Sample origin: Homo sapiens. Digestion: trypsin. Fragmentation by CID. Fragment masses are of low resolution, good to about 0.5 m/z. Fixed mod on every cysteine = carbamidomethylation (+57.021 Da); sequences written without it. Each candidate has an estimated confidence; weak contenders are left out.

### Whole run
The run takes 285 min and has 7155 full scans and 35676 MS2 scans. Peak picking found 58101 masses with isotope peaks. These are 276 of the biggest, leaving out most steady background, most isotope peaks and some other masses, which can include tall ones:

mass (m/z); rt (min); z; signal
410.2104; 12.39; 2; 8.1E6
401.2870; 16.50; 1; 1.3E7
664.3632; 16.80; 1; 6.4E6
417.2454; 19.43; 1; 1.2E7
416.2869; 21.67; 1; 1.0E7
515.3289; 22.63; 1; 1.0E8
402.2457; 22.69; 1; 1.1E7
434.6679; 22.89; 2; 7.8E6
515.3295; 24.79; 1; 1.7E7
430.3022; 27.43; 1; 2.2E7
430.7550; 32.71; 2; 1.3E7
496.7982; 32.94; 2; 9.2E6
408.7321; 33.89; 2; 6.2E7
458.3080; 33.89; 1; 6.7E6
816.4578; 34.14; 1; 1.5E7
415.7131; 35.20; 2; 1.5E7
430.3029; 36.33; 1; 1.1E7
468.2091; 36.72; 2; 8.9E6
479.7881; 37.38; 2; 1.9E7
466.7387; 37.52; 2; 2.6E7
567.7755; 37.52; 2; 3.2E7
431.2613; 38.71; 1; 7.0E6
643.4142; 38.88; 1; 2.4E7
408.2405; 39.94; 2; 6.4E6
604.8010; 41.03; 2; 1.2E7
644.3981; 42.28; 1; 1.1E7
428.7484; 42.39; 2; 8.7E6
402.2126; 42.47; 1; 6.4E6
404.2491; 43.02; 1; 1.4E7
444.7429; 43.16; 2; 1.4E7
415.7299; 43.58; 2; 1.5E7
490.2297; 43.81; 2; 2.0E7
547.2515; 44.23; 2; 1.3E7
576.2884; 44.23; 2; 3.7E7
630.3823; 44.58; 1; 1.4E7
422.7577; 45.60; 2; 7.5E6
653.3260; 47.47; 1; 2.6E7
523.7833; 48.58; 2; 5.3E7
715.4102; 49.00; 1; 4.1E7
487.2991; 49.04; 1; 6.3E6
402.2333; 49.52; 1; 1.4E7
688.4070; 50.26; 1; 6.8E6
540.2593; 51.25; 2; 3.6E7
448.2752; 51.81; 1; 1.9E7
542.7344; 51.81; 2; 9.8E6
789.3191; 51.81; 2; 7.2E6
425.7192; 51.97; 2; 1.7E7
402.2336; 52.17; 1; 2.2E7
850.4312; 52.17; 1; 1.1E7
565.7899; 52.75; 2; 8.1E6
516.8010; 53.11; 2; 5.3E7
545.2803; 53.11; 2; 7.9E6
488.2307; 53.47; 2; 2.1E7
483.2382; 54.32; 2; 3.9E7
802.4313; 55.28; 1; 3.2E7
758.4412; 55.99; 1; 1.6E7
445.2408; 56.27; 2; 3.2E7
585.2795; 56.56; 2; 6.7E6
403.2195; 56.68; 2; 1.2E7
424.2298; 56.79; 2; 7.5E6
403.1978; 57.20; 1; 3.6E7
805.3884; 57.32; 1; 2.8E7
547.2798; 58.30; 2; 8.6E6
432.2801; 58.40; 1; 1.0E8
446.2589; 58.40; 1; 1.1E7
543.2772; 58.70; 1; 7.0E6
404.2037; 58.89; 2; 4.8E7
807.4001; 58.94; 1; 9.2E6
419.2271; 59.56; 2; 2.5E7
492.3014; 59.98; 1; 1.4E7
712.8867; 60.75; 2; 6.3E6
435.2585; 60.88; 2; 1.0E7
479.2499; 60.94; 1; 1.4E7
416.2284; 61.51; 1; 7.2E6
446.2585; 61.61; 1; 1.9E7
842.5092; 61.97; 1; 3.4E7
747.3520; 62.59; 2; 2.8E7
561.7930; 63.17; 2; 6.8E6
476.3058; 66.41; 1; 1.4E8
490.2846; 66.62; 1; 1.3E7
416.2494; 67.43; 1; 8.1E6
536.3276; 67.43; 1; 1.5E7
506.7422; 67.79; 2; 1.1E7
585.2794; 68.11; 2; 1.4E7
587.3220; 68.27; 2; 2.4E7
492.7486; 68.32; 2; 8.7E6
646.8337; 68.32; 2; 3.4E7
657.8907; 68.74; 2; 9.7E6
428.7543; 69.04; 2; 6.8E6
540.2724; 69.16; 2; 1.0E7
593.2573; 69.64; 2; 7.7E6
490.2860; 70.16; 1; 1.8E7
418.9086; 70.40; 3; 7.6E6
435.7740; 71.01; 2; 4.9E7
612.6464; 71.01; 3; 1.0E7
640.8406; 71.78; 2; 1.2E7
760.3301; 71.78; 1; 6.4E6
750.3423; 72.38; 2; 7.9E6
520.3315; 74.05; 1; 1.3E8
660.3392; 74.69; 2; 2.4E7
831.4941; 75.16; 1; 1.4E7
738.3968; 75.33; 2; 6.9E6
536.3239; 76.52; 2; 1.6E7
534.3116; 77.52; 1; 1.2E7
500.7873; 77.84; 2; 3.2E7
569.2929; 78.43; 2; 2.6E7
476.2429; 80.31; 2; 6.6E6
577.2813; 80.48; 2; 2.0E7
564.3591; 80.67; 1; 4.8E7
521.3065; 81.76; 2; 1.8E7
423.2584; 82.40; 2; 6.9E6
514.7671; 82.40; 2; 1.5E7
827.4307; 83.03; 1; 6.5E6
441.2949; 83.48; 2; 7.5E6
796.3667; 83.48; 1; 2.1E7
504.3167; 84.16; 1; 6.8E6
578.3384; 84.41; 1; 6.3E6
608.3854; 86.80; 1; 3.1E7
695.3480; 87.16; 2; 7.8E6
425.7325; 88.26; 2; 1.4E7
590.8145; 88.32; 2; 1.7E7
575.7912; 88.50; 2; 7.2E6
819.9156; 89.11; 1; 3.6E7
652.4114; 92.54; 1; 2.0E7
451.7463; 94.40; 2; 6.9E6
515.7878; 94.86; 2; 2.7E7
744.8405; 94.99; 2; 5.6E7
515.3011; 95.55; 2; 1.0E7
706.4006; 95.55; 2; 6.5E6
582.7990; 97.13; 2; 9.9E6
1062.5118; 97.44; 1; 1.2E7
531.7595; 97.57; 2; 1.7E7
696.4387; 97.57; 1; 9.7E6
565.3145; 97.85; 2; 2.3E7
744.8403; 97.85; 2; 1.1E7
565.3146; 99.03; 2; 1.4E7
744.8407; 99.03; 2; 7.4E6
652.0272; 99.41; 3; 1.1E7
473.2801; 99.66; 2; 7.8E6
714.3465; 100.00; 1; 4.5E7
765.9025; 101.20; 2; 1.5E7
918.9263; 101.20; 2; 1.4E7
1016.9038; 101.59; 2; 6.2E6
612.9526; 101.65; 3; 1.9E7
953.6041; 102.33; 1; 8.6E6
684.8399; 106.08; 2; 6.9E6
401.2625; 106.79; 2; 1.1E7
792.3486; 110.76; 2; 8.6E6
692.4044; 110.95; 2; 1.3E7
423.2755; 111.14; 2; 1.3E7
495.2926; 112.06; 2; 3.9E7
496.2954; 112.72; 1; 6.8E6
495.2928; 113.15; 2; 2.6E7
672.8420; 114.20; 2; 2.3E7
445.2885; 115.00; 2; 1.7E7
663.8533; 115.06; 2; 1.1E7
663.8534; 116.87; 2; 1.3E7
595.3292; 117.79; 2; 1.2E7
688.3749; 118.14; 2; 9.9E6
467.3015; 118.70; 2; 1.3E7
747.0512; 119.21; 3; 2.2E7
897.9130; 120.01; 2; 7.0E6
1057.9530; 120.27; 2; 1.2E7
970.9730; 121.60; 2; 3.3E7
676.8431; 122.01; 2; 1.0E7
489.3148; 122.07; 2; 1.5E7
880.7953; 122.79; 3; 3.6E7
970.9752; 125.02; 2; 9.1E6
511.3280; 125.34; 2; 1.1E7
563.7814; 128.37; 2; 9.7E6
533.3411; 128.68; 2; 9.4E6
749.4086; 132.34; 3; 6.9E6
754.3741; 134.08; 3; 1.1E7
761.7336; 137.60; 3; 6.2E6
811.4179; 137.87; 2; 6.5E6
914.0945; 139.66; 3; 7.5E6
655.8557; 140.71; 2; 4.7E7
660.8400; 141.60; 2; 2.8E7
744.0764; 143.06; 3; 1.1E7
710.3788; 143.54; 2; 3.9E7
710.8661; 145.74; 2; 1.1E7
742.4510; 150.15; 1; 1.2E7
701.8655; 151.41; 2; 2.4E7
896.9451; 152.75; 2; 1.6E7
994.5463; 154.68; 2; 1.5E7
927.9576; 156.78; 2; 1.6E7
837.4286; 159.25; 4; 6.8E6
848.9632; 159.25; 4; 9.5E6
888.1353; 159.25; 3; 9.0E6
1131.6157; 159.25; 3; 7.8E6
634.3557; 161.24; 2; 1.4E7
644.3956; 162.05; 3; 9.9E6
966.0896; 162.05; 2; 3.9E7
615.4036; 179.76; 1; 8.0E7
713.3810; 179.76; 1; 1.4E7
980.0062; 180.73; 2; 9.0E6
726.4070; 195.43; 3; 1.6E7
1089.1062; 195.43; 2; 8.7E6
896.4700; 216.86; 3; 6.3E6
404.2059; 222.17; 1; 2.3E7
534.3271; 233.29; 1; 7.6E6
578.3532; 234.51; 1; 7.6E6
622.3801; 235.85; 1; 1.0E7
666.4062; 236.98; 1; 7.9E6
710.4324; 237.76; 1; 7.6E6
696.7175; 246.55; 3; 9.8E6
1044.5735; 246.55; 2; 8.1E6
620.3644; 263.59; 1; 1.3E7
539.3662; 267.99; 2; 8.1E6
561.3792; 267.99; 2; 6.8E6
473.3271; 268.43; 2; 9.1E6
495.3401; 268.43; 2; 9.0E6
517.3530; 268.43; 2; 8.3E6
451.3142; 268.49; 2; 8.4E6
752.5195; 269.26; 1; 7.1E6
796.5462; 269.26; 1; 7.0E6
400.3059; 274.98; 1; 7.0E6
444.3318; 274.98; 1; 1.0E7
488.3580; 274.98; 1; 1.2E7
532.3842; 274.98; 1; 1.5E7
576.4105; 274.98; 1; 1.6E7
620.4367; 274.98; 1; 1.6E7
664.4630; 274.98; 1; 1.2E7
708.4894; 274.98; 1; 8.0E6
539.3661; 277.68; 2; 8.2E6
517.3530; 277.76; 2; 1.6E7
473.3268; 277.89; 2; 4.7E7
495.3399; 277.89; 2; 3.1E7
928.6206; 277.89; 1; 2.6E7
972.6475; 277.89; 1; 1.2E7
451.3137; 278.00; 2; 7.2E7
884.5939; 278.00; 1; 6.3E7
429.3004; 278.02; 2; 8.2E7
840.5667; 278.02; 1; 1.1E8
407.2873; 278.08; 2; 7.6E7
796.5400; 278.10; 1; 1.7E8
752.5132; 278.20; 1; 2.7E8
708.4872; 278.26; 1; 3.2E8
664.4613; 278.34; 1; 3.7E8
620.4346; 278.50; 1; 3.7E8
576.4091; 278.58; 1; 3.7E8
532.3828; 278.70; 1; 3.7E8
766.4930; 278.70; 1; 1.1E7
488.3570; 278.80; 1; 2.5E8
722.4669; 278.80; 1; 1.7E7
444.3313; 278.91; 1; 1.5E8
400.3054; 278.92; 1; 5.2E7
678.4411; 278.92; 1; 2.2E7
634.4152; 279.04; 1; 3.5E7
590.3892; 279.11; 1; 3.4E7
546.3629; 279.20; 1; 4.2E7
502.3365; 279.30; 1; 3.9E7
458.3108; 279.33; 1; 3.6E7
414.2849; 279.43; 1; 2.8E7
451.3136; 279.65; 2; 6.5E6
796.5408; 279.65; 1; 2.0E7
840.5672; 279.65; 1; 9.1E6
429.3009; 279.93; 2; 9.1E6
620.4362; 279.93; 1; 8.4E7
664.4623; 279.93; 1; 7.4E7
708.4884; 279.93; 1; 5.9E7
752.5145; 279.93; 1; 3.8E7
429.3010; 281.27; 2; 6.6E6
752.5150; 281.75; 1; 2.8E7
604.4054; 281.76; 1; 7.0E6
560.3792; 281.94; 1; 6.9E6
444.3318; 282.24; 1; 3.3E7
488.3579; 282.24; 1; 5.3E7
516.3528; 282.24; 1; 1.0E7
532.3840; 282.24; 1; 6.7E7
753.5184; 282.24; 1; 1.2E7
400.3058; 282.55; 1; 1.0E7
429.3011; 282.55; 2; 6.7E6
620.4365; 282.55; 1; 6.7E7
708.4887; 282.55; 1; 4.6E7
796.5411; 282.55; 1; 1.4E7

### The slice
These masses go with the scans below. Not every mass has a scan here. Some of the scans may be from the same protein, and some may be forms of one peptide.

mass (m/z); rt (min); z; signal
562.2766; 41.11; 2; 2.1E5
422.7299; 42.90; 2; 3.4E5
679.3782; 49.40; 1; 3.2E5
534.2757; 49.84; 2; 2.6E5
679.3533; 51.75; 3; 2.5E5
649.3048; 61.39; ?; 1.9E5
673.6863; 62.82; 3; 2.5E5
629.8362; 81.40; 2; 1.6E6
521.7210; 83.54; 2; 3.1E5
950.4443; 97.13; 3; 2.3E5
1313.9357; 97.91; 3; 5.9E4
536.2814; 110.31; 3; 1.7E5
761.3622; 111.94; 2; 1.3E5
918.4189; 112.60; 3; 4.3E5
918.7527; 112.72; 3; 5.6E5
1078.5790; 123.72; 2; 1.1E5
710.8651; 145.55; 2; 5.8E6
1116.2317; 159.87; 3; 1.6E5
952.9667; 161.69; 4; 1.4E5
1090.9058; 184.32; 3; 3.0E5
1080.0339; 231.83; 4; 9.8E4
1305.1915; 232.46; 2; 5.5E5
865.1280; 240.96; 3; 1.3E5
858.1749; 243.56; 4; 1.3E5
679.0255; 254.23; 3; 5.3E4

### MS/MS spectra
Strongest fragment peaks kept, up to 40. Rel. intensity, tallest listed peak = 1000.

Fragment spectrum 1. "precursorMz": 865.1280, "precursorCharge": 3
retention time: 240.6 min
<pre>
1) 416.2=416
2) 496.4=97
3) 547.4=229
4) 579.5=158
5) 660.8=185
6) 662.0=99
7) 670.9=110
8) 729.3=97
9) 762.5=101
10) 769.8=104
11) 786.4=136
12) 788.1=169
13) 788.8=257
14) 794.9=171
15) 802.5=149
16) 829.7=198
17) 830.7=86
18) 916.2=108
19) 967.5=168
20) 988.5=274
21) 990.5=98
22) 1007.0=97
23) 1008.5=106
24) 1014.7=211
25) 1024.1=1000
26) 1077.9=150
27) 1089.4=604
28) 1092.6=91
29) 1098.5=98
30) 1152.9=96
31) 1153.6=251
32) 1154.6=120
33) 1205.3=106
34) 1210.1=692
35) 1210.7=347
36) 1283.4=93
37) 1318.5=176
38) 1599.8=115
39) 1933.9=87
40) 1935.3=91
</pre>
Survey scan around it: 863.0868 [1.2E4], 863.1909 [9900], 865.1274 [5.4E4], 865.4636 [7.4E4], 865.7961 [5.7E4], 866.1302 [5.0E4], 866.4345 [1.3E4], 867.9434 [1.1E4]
Leading candidate: YSSQLANLQSLLSSLEAQLMQIR, 90%
Fragment annotation: b(19)++ at 1024.1; b(22)++ at 1210.1; b(20)++ at 1089.4; y(3) at 416.2; y(8) at 988.5; b(21)++ at 1153.6; y(4) at 547.4; b(12) at 1318.5; y(14)++ at 794.9; b(18)++ at 967.5; b(5) at 579.5; y(18)++ at 1008.5; b(10) at 1092.6; b(18) at 1933.9

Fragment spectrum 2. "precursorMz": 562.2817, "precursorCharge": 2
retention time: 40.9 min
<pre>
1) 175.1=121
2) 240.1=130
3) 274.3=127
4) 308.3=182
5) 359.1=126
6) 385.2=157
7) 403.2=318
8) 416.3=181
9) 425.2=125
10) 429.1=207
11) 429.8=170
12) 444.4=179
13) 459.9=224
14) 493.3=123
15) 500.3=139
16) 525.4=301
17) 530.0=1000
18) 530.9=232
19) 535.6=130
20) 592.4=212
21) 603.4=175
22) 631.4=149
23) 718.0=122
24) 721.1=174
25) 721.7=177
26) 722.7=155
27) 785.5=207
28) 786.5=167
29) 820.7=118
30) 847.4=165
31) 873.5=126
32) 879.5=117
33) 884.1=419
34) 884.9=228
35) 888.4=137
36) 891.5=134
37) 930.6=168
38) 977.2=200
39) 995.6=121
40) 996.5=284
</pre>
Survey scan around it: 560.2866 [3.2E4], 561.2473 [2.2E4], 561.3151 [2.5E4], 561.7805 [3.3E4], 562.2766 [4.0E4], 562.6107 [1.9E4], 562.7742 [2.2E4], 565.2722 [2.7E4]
Leading candidate: (pyro)-QKYEVM(ox)AQK, 95%
Fragment annotation: y(7) at 884.1; b(3) at 403.2; y(7) 13C at 884.9; y(5) at 592.4; b(3)-H2O at 385.2; b(5) at 631.4; b(2) at 240.1; y(4) at 493.3; y(8)-NH3 at 995.6

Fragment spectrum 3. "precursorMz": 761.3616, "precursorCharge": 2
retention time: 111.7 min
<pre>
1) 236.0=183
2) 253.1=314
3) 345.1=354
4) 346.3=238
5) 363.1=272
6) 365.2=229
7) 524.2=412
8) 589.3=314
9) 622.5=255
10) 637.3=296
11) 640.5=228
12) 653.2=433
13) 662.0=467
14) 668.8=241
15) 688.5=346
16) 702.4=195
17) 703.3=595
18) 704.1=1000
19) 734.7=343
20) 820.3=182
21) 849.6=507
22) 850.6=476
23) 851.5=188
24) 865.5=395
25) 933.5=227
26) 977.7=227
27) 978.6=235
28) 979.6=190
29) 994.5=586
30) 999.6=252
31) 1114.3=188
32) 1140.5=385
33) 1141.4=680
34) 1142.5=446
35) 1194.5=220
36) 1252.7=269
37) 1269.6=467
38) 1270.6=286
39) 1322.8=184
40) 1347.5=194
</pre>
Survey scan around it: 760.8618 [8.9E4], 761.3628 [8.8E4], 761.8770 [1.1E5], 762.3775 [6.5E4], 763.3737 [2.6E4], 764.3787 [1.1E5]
Leading candidate: DHQ(deam)YQFLEDAVR, 55%; or DHQYQ(deam)FLEDAVR, 40%
The doubt is over which residue is modified.
Fragment annotation, taking the likeliest candidate: y(11)++ at 704.1; y(10) at 1269.6; y(9) at 1140.5; y(3) at 345.1; b(2) at 253.1; y(5) at 589.3; y(10) 13C at 1270.6; b(3)-NH3 at 365.2; y(6) at 702.4; b(11) at 1347.5; b(2)-NH3 at 236.0; b(6) at 820.3

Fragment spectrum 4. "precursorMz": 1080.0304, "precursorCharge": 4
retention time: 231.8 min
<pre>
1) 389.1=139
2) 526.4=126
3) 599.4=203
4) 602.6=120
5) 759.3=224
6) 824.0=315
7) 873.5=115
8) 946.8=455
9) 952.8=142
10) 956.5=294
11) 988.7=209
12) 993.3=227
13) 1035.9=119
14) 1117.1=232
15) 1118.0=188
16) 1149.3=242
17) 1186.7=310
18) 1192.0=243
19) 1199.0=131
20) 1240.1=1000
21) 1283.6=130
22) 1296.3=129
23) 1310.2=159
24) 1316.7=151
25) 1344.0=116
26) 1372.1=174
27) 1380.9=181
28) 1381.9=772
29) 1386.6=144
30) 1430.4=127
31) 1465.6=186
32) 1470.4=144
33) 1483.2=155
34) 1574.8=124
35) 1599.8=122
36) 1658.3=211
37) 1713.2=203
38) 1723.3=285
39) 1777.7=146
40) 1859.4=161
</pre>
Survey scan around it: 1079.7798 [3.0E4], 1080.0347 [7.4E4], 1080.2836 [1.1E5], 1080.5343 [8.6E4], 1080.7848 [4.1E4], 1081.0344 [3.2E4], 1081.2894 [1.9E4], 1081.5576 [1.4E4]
Leading candidate: FLGPEIFFHPEFANPDFTQPISEVVDEVIQNCPIDVR isolated at M+1, 50%; or FLGPEIFFHPEFANPDFTQPISEVVDEVIQ(deam)NCPIDVR, 30%
Fragment annotation, taking the likeliest candidate: b(14)++ at 824.0; y(17)++ at 993.3; y(6) at 759.3; b(29)++ at 1658.3; b(30)-H2O++ at 1713.2; y(5) at 599.4; b(24)++ at 1380.9; b(24)-NH3++ or b(24)-H2O++ at 1372.1; b(32)++ at 1859.4; y(3) at 389.1; b(25)++ at 1430.4; b(5)-H2O at 526.4; y(7) at 873.5

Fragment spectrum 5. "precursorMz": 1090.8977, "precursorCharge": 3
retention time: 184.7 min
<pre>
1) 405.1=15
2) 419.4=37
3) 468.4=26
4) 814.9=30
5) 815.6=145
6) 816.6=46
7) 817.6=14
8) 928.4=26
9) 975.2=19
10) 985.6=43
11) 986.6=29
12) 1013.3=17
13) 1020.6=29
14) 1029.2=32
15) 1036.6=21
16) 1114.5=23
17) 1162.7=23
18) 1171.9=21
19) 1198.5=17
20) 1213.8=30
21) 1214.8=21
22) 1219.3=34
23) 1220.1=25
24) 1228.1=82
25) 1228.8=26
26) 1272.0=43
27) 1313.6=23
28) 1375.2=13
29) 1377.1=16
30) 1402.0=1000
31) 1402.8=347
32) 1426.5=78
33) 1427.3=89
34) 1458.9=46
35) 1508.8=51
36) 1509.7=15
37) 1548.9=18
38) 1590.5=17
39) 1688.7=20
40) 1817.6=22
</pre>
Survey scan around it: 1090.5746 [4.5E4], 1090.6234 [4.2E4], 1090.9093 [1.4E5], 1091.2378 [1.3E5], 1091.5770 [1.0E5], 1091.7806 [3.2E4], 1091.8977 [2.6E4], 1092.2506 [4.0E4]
Leading candidate: GPVTIPYPLFQ(deam)SHVEDLYVEGLPEGIPFR, 65%; or GPVTIPYPLFQSHVEDLYVEGLPEGIPFR isolated at M+1, 15%
Deamidation and a 13C precursor both add about 1 Da.
Fragment annotation, taking the likeliest candidate: y(24)++ at 1402.0; y(7) at 815.6; b(22)++ at 1228.1; y(7) 13C at 816.6; y(25)++ at 1458.9; y(3) at 419.4; y(18)++ at 1029.2; y(11) at 1213.8; y(8) at 928.4; b(5) at 468.4

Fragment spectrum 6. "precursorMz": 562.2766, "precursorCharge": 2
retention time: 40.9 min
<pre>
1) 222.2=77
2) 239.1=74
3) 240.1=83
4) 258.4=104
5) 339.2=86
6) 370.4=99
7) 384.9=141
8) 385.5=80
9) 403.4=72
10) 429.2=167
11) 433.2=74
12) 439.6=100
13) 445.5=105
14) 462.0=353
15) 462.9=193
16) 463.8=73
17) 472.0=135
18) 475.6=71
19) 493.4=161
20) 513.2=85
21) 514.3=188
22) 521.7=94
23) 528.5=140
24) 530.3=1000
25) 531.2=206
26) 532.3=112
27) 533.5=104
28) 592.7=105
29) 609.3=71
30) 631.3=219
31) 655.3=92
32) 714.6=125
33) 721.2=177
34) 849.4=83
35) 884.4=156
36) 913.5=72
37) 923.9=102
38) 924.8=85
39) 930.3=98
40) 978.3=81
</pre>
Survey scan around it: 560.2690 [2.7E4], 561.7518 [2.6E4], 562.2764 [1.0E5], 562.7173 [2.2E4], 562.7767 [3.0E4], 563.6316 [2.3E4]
Same precursor as scan 2 and at about the same time. The peaks in common include that scan's b(2), b(3), b(5), y(4) and y(7).
Leading candidate: (pyro)-QKYEVM(ox)AQK, 99%
Fragment annotation: b(5) at 631.3; b(4)-H2O at 514.3; y(6) at 721.2; y(4) at 493.4; y(7) at 884.4; b(2) at 240.1; b(7) at 849.4; b(2)-H2O at 222.2; b(3) at 403.4

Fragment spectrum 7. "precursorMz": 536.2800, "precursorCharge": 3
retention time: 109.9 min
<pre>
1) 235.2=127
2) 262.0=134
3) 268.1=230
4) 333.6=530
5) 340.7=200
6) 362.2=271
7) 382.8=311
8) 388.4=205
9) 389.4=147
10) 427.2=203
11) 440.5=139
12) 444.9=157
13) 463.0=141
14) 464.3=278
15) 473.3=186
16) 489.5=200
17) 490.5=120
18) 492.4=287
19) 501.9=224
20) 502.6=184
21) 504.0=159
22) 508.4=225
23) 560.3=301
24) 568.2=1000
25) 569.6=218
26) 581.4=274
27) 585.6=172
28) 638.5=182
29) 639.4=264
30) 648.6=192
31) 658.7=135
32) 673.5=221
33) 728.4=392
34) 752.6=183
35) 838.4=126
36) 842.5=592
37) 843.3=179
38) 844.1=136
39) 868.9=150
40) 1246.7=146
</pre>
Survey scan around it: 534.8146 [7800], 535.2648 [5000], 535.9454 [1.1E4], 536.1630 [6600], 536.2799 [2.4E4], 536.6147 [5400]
Leading candidate: KNPEVPVNFAEFSK isolated at M+1, 25%; or KNPEVPVN(deam)FAEFSK, 10%; or VKCNTDDTIGDLKK, 10%
Fragment annotation, taking the likeliest candidate: b(5) at 568.2; y(7) at 842.5; b(6)++ at 333.6; y(6) at 728.4; b(7)++ at 382.8; y(10)-H2O++ at 560.3; y(4)-H2O at 492.4; y(5) at 581.4; y(12)-H2O++ at 673.5; y(10)++ at 569.6; y(7) 13C at 843.3; b(4)++ at 235.2

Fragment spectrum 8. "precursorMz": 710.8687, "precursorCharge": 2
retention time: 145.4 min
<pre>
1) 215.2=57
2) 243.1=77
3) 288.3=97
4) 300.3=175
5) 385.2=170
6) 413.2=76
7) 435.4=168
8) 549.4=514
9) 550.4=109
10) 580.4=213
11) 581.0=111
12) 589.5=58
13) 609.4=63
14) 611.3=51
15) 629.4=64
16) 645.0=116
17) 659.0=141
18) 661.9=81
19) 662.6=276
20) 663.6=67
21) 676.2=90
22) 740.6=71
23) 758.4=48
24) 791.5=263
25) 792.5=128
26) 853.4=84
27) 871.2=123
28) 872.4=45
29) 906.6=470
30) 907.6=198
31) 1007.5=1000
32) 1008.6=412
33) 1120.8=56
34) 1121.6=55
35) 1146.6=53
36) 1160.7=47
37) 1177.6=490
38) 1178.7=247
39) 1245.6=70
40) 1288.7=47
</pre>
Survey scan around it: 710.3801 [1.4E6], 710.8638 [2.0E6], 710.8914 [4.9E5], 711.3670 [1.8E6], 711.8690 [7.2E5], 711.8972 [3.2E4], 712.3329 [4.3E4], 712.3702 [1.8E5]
Leading candidate: LEGLTDEINFLR isolated at M+1, 80%; or LEGLTDEIN(deam)FLR, 10%
Fragment annotation, taking the likeliest candidate: y(8) at 1007.5; y(4) at 549.4; y(10) at 1177.6; y(7) at 906.6; y(8) 13C at 1008.6; y(5) at 662.6; y(6) at 791.5; y(10) 13C at 1178.7; y(10)-H2O++ at 580.4; y(7) 13C at 907.6; b(3) at 300.3; a(4) at 385.2; y(3) at 435.4; y(6) 13C at 792.5; b(8) at 871.2; y(11)-H2O++ at 645.0; y(4) 13C at 550.4; y(2) at 288.3; b(8)-H2O at 853.4; b(2) at 243.1; b(4) at 413.2; b(7)-H2O at 740.6; b(11) at 1245.6; y(5) 13C at 663.6; b(6) at 629.4; y(10)++ at 589.5; a(2) at 215.2; y(9) at 1120.8; b(6)-H2O at 611.3; b(7) at 758.4; y(10)-NH3 at 1160.7; y(11)-H2O at 1288.7; b(8) 13C at 872.4

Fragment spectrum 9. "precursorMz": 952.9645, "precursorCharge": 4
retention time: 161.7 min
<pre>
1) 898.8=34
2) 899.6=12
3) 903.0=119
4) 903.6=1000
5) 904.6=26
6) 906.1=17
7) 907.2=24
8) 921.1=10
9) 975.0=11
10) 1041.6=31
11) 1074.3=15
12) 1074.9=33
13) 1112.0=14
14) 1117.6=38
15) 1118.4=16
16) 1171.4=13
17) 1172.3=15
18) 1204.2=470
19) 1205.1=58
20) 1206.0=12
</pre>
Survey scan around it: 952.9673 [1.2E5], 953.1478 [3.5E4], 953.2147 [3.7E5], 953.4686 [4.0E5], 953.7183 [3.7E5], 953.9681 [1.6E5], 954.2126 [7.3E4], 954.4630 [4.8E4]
Leading candidate: no reliable match

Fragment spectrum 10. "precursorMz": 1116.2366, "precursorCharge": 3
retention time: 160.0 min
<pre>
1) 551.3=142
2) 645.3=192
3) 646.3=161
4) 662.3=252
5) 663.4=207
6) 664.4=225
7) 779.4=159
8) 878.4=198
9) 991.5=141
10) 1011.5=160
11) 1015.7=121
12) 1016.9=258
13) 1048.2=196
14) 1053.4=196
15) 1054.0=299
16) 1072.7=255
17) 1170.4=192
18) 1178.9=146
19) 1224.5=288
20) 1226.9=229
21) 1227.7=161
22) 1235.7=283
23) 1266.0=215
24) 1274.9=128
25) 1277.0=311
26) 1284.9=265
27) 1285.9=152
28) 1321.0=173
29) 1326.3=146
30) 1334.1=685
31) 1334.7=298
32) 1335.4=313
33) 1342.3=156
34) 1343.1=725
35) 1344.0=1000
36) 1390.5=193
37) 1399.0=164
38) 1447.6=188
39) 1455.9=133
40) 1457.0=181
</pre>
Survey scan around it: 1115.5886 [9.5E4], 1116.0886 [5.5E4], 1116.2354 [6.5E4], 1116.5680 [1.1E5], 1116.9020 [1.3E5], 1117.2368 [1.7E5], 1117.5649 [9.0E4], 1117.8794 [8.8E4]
Leading candidate: RHTGVIPTHHQFITNERFGDLLN(deam)IDDTAK, 40%; or RHTGVIPTHHQFITN(deam)ERFGDLLNIDDTAK, 10%; or RHTGVIPTHHQ(deam)FITNERFGDLLNIDDTAK, 5%
The doubt is over which residue is modified.
Fragment annotation, taking the likeliest candidate: b(23)++ at 1343.1; b(23)-H2O++ at 1334.1; b(22)-H2O++ at 1277.0; y(6) at 662.3; b(6) at 664.4; y(6)-NH3 at 645.3; y(24)++ at 1399.0; y(23)++ at 1342.3; b(5) at 551.3

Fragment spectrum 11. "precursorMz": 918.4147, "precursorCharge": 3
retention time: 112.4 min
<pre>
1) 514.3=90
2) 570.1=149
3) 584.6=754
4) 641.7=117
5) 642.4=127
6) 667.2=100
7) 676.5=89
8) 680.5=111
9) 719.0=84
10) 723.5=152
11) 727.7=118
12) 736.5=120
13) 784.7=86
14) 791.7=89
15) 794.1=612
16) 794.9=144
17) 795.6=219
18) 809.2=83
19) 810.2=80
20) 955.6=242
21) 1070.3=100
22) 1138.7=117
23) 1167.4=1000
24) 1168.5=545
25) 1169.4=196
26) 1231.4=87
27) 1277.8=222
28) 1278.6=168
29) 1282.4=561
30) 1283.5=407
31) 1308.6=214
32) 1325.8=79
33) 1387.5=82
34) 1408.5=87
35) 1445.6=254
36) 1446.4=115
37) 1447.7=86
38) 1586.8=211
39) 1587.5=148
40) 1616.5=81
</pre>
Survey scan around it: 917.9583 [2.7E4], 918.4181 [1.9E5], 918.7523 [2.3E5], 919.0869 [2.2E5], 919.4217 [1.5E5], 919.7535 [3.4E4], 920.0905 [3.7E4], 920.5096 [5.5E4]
Leading candidate: AKPEGALQNNDGLYDPDCDESGLFK, 90%
Fragment annotation: y(10) at 1167.4; y(10)++ at 584.6; b(15)++ at 794.1; y(11) at 1282.4; y(10) 13C at 1168.5; y(11) 13C at 1283.5; y(12) at 1445.6; y(8) at 955.6; y(23)++ at 1277.8; b(8) or y(7) at 795.6; b(13) at 1308.6; b(15) at 1586.8; y(12)++ at 723.5; b(11)++ at 570.1; b(14)++ at 736.5; b(14)-H2O++ at 727.7; b(11) at 1138.7; y(12) 13C at 1446.4; y(6) at 680.5; y(9) at 1070.3

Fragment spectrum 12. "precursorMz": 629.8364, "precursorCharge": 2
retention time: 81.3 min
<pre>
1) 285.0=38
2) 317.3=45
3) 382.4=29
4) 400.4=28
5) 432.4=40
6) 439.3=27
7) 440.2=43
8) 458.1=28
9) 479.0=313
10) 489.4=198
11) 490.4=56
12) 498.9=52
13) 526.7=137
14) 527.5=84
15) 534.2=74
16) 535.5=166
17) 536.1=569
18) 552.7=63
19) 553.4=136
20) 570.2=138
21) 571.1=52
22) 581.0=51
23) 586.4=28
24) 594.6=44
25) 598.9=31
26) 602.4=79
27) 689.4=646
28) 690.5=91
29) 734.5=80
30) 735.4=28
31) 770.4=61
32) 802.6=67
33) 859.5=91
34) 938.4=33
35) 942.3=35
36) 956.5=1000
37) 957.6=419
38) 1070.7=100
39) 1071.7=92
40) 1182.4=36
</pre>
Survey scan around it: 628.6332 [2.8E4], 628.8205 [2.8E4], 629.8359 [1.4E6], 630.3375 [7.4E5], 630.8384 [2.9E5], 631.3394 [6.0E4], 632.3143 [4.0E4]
Leading candidate: STNPGISIGDVAK, 99%
Fragment annotation: y(10) at 956.5; y(7) at 689.4; y(11)++ at 536.1; y(10) 13C at 957.6; y(10)++ at 479.0; y(5) at 489.4; b(6) at 570.2; b(6)-NH3 at 553.4; y(11) at 1070.7; y(9) at 859.5; y(7) 13C at 690.5; y(6) at 602.4; y(8) at 802.6; b(8) at 770.4; y(5) 13C at 490.4; b(6) 13C at 571.1; y(3) at 317.3; b(5)-NH3 at 440.2; y(4) at 432.4; y(12)++ at 586.4; b(5)-H2O at 439.3

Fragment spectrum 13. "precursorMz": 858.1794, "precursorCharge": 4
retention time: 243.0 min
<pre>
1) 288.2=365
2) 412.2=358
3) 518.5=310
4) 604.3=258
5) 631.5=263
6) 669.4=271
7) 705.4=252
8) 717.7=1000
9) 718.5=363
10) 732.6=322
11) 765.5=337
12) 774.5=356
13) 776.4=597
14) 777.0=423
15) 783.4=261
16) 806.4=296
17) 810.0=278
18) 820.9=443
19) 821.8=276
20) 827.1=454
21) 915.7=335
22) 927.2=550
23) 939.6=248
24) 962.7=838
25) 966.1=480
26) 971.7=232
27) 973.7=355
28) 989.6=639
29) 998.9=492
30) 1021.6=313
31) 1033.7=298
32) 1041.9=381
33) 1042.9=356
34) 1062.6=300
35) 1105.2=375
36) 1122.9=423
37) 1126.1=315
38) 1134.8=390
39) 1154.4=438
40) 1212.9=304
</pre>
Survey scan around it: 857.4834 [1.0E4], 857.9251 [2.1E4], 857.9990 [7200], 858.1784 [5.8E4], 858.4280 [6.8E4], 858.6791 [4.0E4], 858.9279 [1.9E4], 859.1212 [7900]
Leading candidate: YWSQQIEESTTVVTTQSAEVGAAETTLTELR isolated at M+1, 85%
Fragment annotation: y(8) at 962.7; b(21)-H2O++ at 1154.4; b(20)++ at 1134.8; y(2) at 288.2; y(15)++ at 774.5; y(6) at 732.6; y(4) at 518.5; y(9) at 1033.7; b(6) at 806.4; y(5) at 631.5; y(18)++ at 939.6

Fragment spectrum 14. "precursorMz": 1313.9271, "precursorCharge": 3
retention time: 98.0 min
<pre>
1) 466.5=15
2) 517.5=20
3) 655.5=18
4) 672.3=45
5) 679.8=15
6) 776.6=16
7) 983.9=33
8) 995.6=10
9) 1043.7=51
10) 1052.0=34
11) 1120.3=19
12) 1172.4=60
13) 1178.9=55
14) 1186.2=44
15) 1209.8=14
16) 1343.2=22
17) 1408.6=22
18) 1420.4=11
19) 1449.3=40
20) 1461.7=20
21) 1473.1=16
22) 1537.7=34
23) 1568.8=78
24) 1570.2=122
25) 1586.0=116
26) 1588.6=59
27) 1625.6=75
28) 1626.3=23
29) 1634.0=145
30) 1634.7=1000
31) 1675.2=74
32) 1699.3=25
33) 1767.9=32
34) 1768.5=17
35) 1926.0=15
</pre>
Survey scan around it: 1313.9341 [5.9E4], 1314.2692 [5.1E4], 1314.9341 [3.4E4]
Leading candidate: STSEPAVPPEEAEPHTEPEEQ(deam)VPVEAEPQNIEDEAK, 80%
Fragment annotation: y(29)++ at 1634.7; y(28)++ at 1586.0; y(14) at 1568.8; y(29)-H2O++ at 1625.6; y(10) at 1172.4; y(9) at 1043.7; b(7) at 672.3; b(27)++ at 1449.3; y(27)++ at 1537.7; y(25)++ at 1408.6; y(17) at 1926.0; b(10) at 995.6

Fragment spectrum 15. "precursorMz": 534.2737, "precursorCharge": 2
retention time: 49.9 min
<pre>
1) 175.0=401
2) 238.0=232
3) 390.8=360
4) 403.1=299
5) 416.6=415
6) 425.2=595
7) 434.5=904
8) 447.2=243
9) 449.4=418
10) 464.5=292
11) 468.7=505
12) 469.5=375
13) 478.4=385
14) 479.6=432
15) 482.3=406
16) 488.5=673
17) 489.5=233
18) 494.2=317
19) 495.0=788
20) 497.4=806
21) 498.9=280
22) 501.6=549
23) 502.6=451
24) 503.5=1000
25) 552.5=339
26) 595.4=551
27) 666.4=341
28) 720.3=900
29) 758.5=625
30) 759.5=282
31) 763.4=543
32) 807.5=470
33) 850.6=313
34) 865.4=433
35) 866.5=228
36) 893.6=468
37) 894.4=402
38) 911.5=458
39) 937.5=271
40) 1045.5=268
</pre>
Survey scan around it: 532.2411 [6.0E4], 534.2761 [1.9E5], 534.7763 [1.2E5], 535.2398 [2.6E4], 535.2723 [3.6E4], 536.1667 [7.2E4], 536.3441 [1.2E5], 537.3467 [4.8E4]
Leading candidate: SSSLKSSSER, 90%
Fragment annotation: b(5) at 503.5; y(8) at 893.6; b(2) or y(1) at 175.0; y(4) at 478.4; y(8)++ or b(9)++ at 447.2

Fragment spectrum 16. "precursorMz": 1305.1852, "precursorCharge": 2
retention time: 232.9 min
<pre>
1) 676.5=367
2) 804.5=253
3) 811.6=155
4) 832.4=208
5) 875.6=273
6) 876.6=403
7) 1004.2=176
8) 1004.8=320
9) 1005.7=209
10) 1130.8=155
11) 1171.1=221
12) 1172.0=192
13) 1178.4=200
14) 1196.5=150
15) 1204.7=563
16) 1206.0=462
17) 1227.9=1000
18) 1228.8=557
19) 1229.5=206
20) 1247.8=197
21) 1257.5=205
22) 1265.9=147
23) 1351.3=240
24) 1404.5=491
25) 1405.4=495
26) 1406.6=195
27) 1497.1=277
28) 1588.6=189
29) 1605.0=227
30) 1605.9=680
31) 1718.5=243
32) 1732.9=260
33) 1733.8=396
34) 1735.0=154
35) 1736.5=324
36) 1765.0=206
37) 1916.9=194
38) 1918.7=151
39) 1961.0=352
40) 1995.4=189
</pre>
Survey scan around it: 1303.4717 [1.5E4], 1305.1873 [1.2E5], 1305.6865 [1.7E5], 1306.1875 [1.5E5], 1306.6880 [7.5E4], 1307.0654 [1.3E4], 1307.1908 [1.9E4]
Leading candidate: YSSQLANLQSLLSSLEAQLM(ox)QIR, 90%
Fragment annotation: b(15) at 1605.9; y(10) at 1204.7; b(11) at 1206.0; y(5) at 676.5; y(8) at 1004.8; y(7) at 875.6; y(15) at 1732.9; y(6) at 804.5; y(14) at 1605.0

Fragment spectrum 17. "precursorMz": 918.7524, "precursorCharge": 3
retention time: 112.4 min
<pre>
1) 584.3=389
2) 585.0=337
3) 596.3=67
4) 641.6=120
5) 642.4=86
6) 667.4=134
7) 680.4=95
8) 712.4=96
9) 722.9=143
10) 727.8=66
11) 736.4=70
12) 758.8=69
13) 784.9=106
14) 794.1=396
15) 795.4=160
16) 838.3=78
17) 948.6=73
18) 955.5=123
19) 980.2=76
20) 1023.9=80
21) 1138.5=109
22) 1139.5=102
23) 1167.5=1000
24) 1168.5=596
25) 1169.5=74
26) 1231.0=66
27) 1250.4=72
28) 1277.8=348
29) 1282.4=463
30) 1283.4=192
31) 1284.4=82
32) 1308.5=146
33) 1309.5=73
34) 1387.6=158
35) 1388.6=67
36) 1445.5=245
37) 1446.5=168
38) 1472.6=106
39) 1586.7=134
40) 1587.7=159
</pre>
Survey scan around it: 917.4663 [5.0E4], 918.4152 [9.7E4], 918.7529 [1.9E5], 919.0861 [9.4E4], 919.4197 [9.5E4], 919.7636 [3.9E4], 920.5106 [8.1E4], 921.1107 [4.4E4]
Leading candidate: AKPEGALQNNDGLYDPDCDESGLFK isolated at M+1, 75%; or AKPEGALQNN(deam)DGLYDPDCDESGLFK, 5%; or AKPEGALQN(deam)NDGLYDPDCDESGLFK, 5%
Fragment annotation, taking the likeliest candidate: y(10) at 1167.5; y(10) 13C at 1168.5; y(11) at 1282.4; b(15)++ at 794.1; y(10)++ at 584.3; y(23)++ at 1277.8; y(12) at 1445.5; y(11) 13C at 1283.4; y(12) 13C at 1446.5; y(7) or b(8) at 795.4; b(15) 13C at 1587.7; b(13) at 1308.5; b(15) at 1586.7; b(7) at 667.4; y(8) at 955.5; y(11)++ at 641.6; b(11) at 1138.5; b(15)-H2O++ at 784.9; y(6) at 680.4; b(13) 13C at 1309.5; b(14)++ at 736.4; b(23)++ at 1231.0

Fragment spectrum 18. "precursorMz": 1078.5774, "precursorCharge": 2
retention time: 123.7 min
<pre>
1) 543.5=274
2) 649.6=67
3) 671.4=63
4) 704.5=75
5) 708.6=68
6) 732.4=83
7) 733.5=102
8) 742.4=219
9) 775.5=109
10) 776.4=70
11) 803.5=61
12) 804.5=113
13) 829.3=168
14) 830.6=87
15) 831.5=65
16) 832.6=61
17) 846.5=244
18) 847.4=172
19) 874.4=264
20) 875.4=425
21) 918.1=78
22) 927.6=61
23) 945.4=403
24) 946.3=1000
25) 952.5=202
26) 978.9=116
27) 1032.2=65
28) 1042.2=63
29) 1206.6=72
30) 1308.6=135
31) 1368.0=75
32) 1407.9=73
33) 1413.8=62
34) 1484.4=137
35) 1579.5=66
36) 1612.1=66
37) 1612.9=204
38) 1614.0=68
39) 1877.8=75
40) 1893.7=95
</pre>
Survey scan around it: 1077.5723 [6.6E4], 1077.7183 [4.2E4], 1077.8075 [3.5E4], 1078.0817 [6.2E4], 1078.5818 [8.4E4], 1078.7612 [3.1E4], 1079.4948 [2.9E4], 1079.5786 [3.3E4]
Leading candidate: TYQELLVNQNPIAQPLASR isolated at M+1, 85%
Fragment annotation: y(17)++ at 946.3; y(5) at 543.5; y(7) at 742.4; b(14) at 1612.9; y(9) at 952.5; b(7)-H2O at 829.3; y(12) at 1308.6; b(17) at 1893.7; b(7)-NH3 at 830.6; y(13)++ at 704.5; y(13) at 1407.9; b(14) 13C at 1614.0; y(6) at 671.4; b(12) at 1413.8

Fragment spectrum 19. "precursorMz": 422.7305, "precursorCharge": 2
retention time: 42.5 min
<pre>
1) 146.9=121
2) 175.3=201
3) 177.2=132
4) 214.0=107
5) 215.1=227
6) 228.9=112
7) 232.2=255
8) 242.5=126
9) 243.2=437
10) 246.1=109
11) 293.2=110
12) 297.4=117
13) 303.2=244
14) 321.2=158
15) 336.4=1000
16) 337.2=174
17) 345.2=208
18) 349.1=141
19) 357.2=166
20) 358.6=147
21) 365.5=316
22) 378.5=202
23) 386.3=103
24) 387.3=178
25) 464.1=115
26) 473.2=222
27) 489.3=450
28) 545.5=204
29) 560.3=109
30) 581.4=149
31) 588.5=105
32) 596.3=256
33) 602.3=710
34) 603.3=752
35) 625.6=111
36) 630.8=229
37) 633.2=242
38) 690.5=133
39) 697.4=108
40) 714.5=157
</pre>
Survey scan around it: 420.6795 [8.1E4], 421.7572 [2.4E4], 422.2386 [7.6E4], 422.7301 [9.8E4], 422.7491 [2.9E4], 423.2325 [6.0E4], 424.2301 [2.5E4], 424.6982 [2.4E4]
Leading candidate: ELEQLGR, 65%; or LEEQLGR, 25%
The fragments do not clearly separate these candidates.
Fragment annotation, taking the likeliest candidate: y(5) at 602.3; b(2) at 243.2; b(5)-NH3 at 596.3; y(2) at 232.2; a(2) or y(2)-NH3 at 215.1; y(4) at 473.2; y(3) at 345.2; y(1) at 175.3; y(6)-H2O at 697.4; y(2)-H2O at 214.0

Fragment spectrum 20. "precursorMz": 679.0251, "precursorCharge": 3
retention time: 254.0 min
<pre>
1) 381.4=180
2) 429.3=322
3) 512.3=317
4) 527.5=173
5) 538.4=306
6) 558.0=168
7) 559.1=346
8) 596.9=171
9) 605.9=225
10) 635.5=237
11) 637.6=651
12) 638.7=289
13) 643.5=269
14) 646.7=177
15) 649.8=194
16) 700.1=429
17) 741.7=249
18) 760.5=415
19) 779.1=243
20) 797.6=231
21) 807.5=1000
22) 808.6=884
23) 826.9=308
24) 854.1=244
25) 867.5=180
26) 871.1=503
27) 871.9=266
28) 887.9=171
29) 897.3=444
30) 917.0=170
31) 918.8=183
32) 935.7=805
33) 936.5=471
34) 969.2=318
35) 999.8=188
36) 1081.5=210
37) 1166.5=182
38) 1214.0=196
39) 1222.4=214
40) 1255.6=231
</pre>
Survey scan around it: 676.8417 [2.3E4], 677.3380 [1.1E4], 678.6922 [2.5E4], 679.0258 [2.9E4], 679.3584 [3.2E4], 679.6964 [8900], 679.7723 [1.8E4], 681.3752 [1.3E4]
Leading candidate: LKLEAELGNMQGLVEDFK isolated at M+1, 40%; or LKLEAELGN(deam)MQGLVEDFK, 25%; or LKLEAELGNMQ(deam)GLVEDFK, 20%
Fragment annotation, taking the likeliest candidate: y(7) at 807.5; y(8) at 935.7; y(5) at 637.6; b(16)++ at 871.1; y(16)++ at 897.3; y(4) at 538.4; y(5) 13C at 638.7; b(7) at 797.6; a(5) at 527.5

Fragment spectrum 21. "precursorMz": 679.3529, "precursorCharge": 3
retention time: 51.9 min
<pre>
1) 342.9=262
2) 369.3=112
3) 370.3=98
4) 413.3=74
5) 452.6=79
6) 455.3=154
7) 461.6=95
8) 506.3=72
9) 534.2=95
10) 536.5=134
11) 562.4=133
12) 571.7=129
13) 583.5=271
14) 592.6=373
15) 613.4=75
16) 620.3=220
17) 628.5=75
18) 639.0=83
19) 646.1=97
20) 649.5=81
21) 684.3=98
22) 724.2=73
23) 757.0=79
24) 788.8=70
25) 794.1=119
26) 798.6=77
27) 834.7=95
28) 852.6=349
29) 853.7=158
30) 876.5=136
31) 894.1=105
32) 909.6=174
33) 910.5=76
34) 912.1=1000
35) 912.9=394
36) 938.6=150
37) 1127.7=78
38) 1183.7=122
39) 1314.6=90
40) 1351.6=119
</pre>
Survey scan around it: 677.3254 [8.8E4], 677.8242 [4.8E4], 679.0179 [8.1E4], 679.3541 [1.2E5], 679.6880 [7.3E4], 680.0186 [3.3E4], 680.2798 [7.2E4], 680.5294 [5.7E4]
Leading candidate: IVAERPGTNSTGPAPM(ox)APPR isolated at M+1, 40%
Fragment annotation: y(18)++ at 912.1; b(12)++ at 592.6; y(8) at 852.6; b(12)-H2O++ at 583.5; y(6)++ at 342.9; y(9) at 909.6; y(8) 13C at 853.7; y(9)++ at 455.3; b(9) at 938.6; y(17)++ at 876.5; b(12) at 1183.7; b(14) at 1351.6; y(3) at 369.3; y(6) at 684.3; b(6)-NH3 at 649.5; b(16)++ at 798.6; y(9) 13C at 910.5; b(4) at 413.3

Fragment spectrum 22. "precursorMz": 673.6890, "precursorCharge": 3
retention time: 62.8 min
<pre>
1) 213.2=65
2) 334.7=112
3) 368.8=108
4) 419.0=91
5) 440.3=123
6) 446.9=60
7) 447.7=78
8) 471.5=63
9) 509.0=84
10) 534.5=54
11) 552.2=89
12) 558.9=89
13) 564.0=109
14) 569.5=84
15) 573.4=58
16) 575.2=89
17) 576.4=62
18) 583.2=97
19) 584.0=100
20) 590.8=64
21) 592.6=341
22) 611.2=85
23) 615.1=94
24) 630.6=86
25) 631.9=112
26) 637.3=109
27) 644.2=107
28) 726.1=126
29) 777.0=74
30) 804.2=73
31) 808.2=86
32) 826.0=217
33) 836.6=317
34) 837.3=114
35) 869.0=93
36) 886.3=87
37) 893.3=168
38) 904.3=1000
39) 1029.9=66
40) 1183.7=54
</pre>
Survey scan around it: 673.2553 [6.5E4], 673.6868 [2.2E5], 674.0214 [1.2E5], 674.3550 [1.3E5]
Leading candidate: IVAERPGTNSTGPAPMAPPR, 90%
Fragment annotation: y(18)++ at 904.3; b(12)++ at 592.6; y(8) at 836.6; b(17)++ at 826.0; y(9) at 893.3; y(15)++ at 726.1; y(4) at 440.3; b(13)-H2O++ at 631.9; y(6)++ at 334.7; b(11)++ at 564.0; b(12)-H2O++ at 583.2; y(8)++ at 419.0; b(5)-NH3 at 552.2; b(5) at 569.5; y(9)++ at 447.7; y(16)++ at 804.2; b(2) at 213.2; b(12) at 1183.7

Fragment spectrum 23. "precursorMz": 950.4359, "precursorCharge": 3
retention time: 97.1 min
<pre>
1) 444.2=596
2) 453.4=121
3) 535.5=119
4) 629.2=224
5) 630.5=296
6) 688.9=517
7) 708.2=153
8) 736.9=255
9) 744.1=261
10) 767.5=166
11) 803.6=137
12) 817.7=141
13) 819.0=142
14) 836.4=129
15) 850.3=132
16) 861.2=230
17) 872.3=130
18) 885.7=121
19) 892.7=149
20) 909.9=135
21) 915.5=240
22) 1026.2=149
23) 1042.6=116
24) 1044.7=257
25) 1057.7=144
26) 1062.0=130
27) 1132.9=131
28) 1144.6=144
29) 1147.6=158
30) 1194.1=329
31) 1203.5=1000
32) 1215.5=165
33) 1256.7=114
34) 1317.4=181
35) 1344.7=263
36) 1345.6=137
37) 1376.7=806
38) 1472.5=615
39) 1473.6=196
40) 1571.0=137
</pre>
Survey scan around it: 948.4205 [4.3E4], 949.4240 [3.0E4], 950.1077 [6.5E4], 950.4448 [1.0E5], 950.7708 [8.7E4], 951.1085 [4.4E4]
Leading candidate: SEPVKEESSELEQ(deam)PFAQDTSSVGPDR, 65%; or SEPVKEESSELEQPFAQDTSSVGPDR isolated at M+1, 15%
Deamidation and a 13C precursor both add about 1 Da.
Fragment annotation, taking the likeliest candidate: b(22)++ at 1203.5; y(13) at 1376.7; y(4) at 444.2; y(13)++ at 688.9; y(6) at 630.5; b(12) at 1344.7; y(9)-H2O at 915.5; y(24)++ at 1317.4; b(11) at 1215.5; y(19)++ at 1026.2; y(15)++ at 817.7; b(12) 13C at 1345.6; b(14) at 1571.0

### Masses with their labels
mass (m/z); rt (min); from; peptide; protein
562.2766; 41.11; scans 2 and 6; (pyro)-QKYEVM(ox)AQK; KRT20 (or a close relative)
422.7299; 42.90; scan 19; ELEQLGR (uncertain); -
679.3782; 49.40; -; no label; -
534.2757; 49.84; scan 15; SSSLKSSSER; SORBS1
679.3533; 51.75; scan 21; IVAERPGTNSTGPAPM(ox)APPR isolated at M+1 (only a guess); TRIM28, if the peptide is right
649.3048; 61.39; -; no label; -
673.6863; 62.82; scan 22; IVAERPGTNSTGPAPMAPPR; TRIM28
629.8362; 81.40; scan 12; STNPGISIGDVAK; HMGB3
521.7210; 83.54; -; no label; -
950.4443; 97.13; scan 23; SEPVKEESSELEQ(deam)PFAQDTSSVGPDR (uncertain); SAFB (or a close relative)
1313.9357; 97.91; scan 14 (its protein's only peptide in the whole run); STSEPAVPPEEAEPHTEPEEQ(deam)VPVEAEPQNIEDEAK (uncertain); ASPH, if the peptide is right (rests on one peptide)
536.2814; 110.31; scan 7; KNPEVPVNFAEFSK isolated at M+1 (only a guess); HMGB3, if the peptide is right
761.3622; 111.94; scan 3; DHQ(deam)YQFLEDAVR (site uncertain); TRIM28
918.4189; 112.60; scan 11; AKPEGALQNNDGLYDPDCDESGLFK; EPCAM
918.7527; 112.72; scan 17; AKPEGALQNNDGLYDPDCDESGLFK isolated at M+1 (modification uncertain); EPCAM
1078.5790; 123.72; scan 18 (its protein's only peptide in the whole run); TYQELLVNQNPIAQPLASR isolated at M+1; NHP2 (rests on one peptide)
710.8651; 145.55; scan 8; LEGLTDEINFLR isolated at M+1 (modification uncertain); KRT8 (or a close relative)
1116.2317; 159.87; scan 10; RHTGVIPTHHQFITNERFGDLLN(deam)IDDTAK (only a guess); SORBS1, if the peptide is right
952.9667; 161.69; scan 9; no label; -
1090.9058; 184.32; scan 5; GPVTIPYPLFQ(deam)SHVEDLYVEGLPEGIPFR (uncertain); GTF2I, if the peptide is right
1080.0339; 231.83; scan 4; FLGPEIFFHPEFANPDFTQPISEVVDEVIQNCPIDVR isolated at M+1 (uncertain); ACTR3, if the peptide is right
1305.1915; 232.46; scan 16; YSSQLANLQSLLSSLEAQLM(ox)QIR; KRT20 (or a close relative)
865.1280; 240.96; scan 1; YSSQLANLQSLLSSLEAQLMQIR; KRT20 (or a close relative)
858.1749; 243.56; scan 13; YWSQQIEESTTVVTTQSAEVGAAETTLTELR isolated at M+1; KRT18 (or a close relative)
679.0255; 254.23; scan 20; LKLEAELGNMQGLVEDFK isolated at M+1 (modification uncertain); KRT8 (or a close relative)

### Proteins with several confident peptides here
- Scans 1, 2, 6 and 16: 2 peptides of Keratin, type I cytoskeletal 20 (KRT20, P35900). These scans cover residues 244-252 and 321-343 of its 424 residues.
- Scans 3 and 22: 2 peptides of Transcription intermediary factor 1-beta (TRIM28, Q13263). These scans cover residues 239-250 and 408-427 of its 835 residues. Scan 21 may belong here too.
- Scans 8 and 20: 2 peptides of Keratin, type II cytoskeletal 8 (KRT8, P05787). These scans cover residues 159-176 and 214-225 of its 483 residues.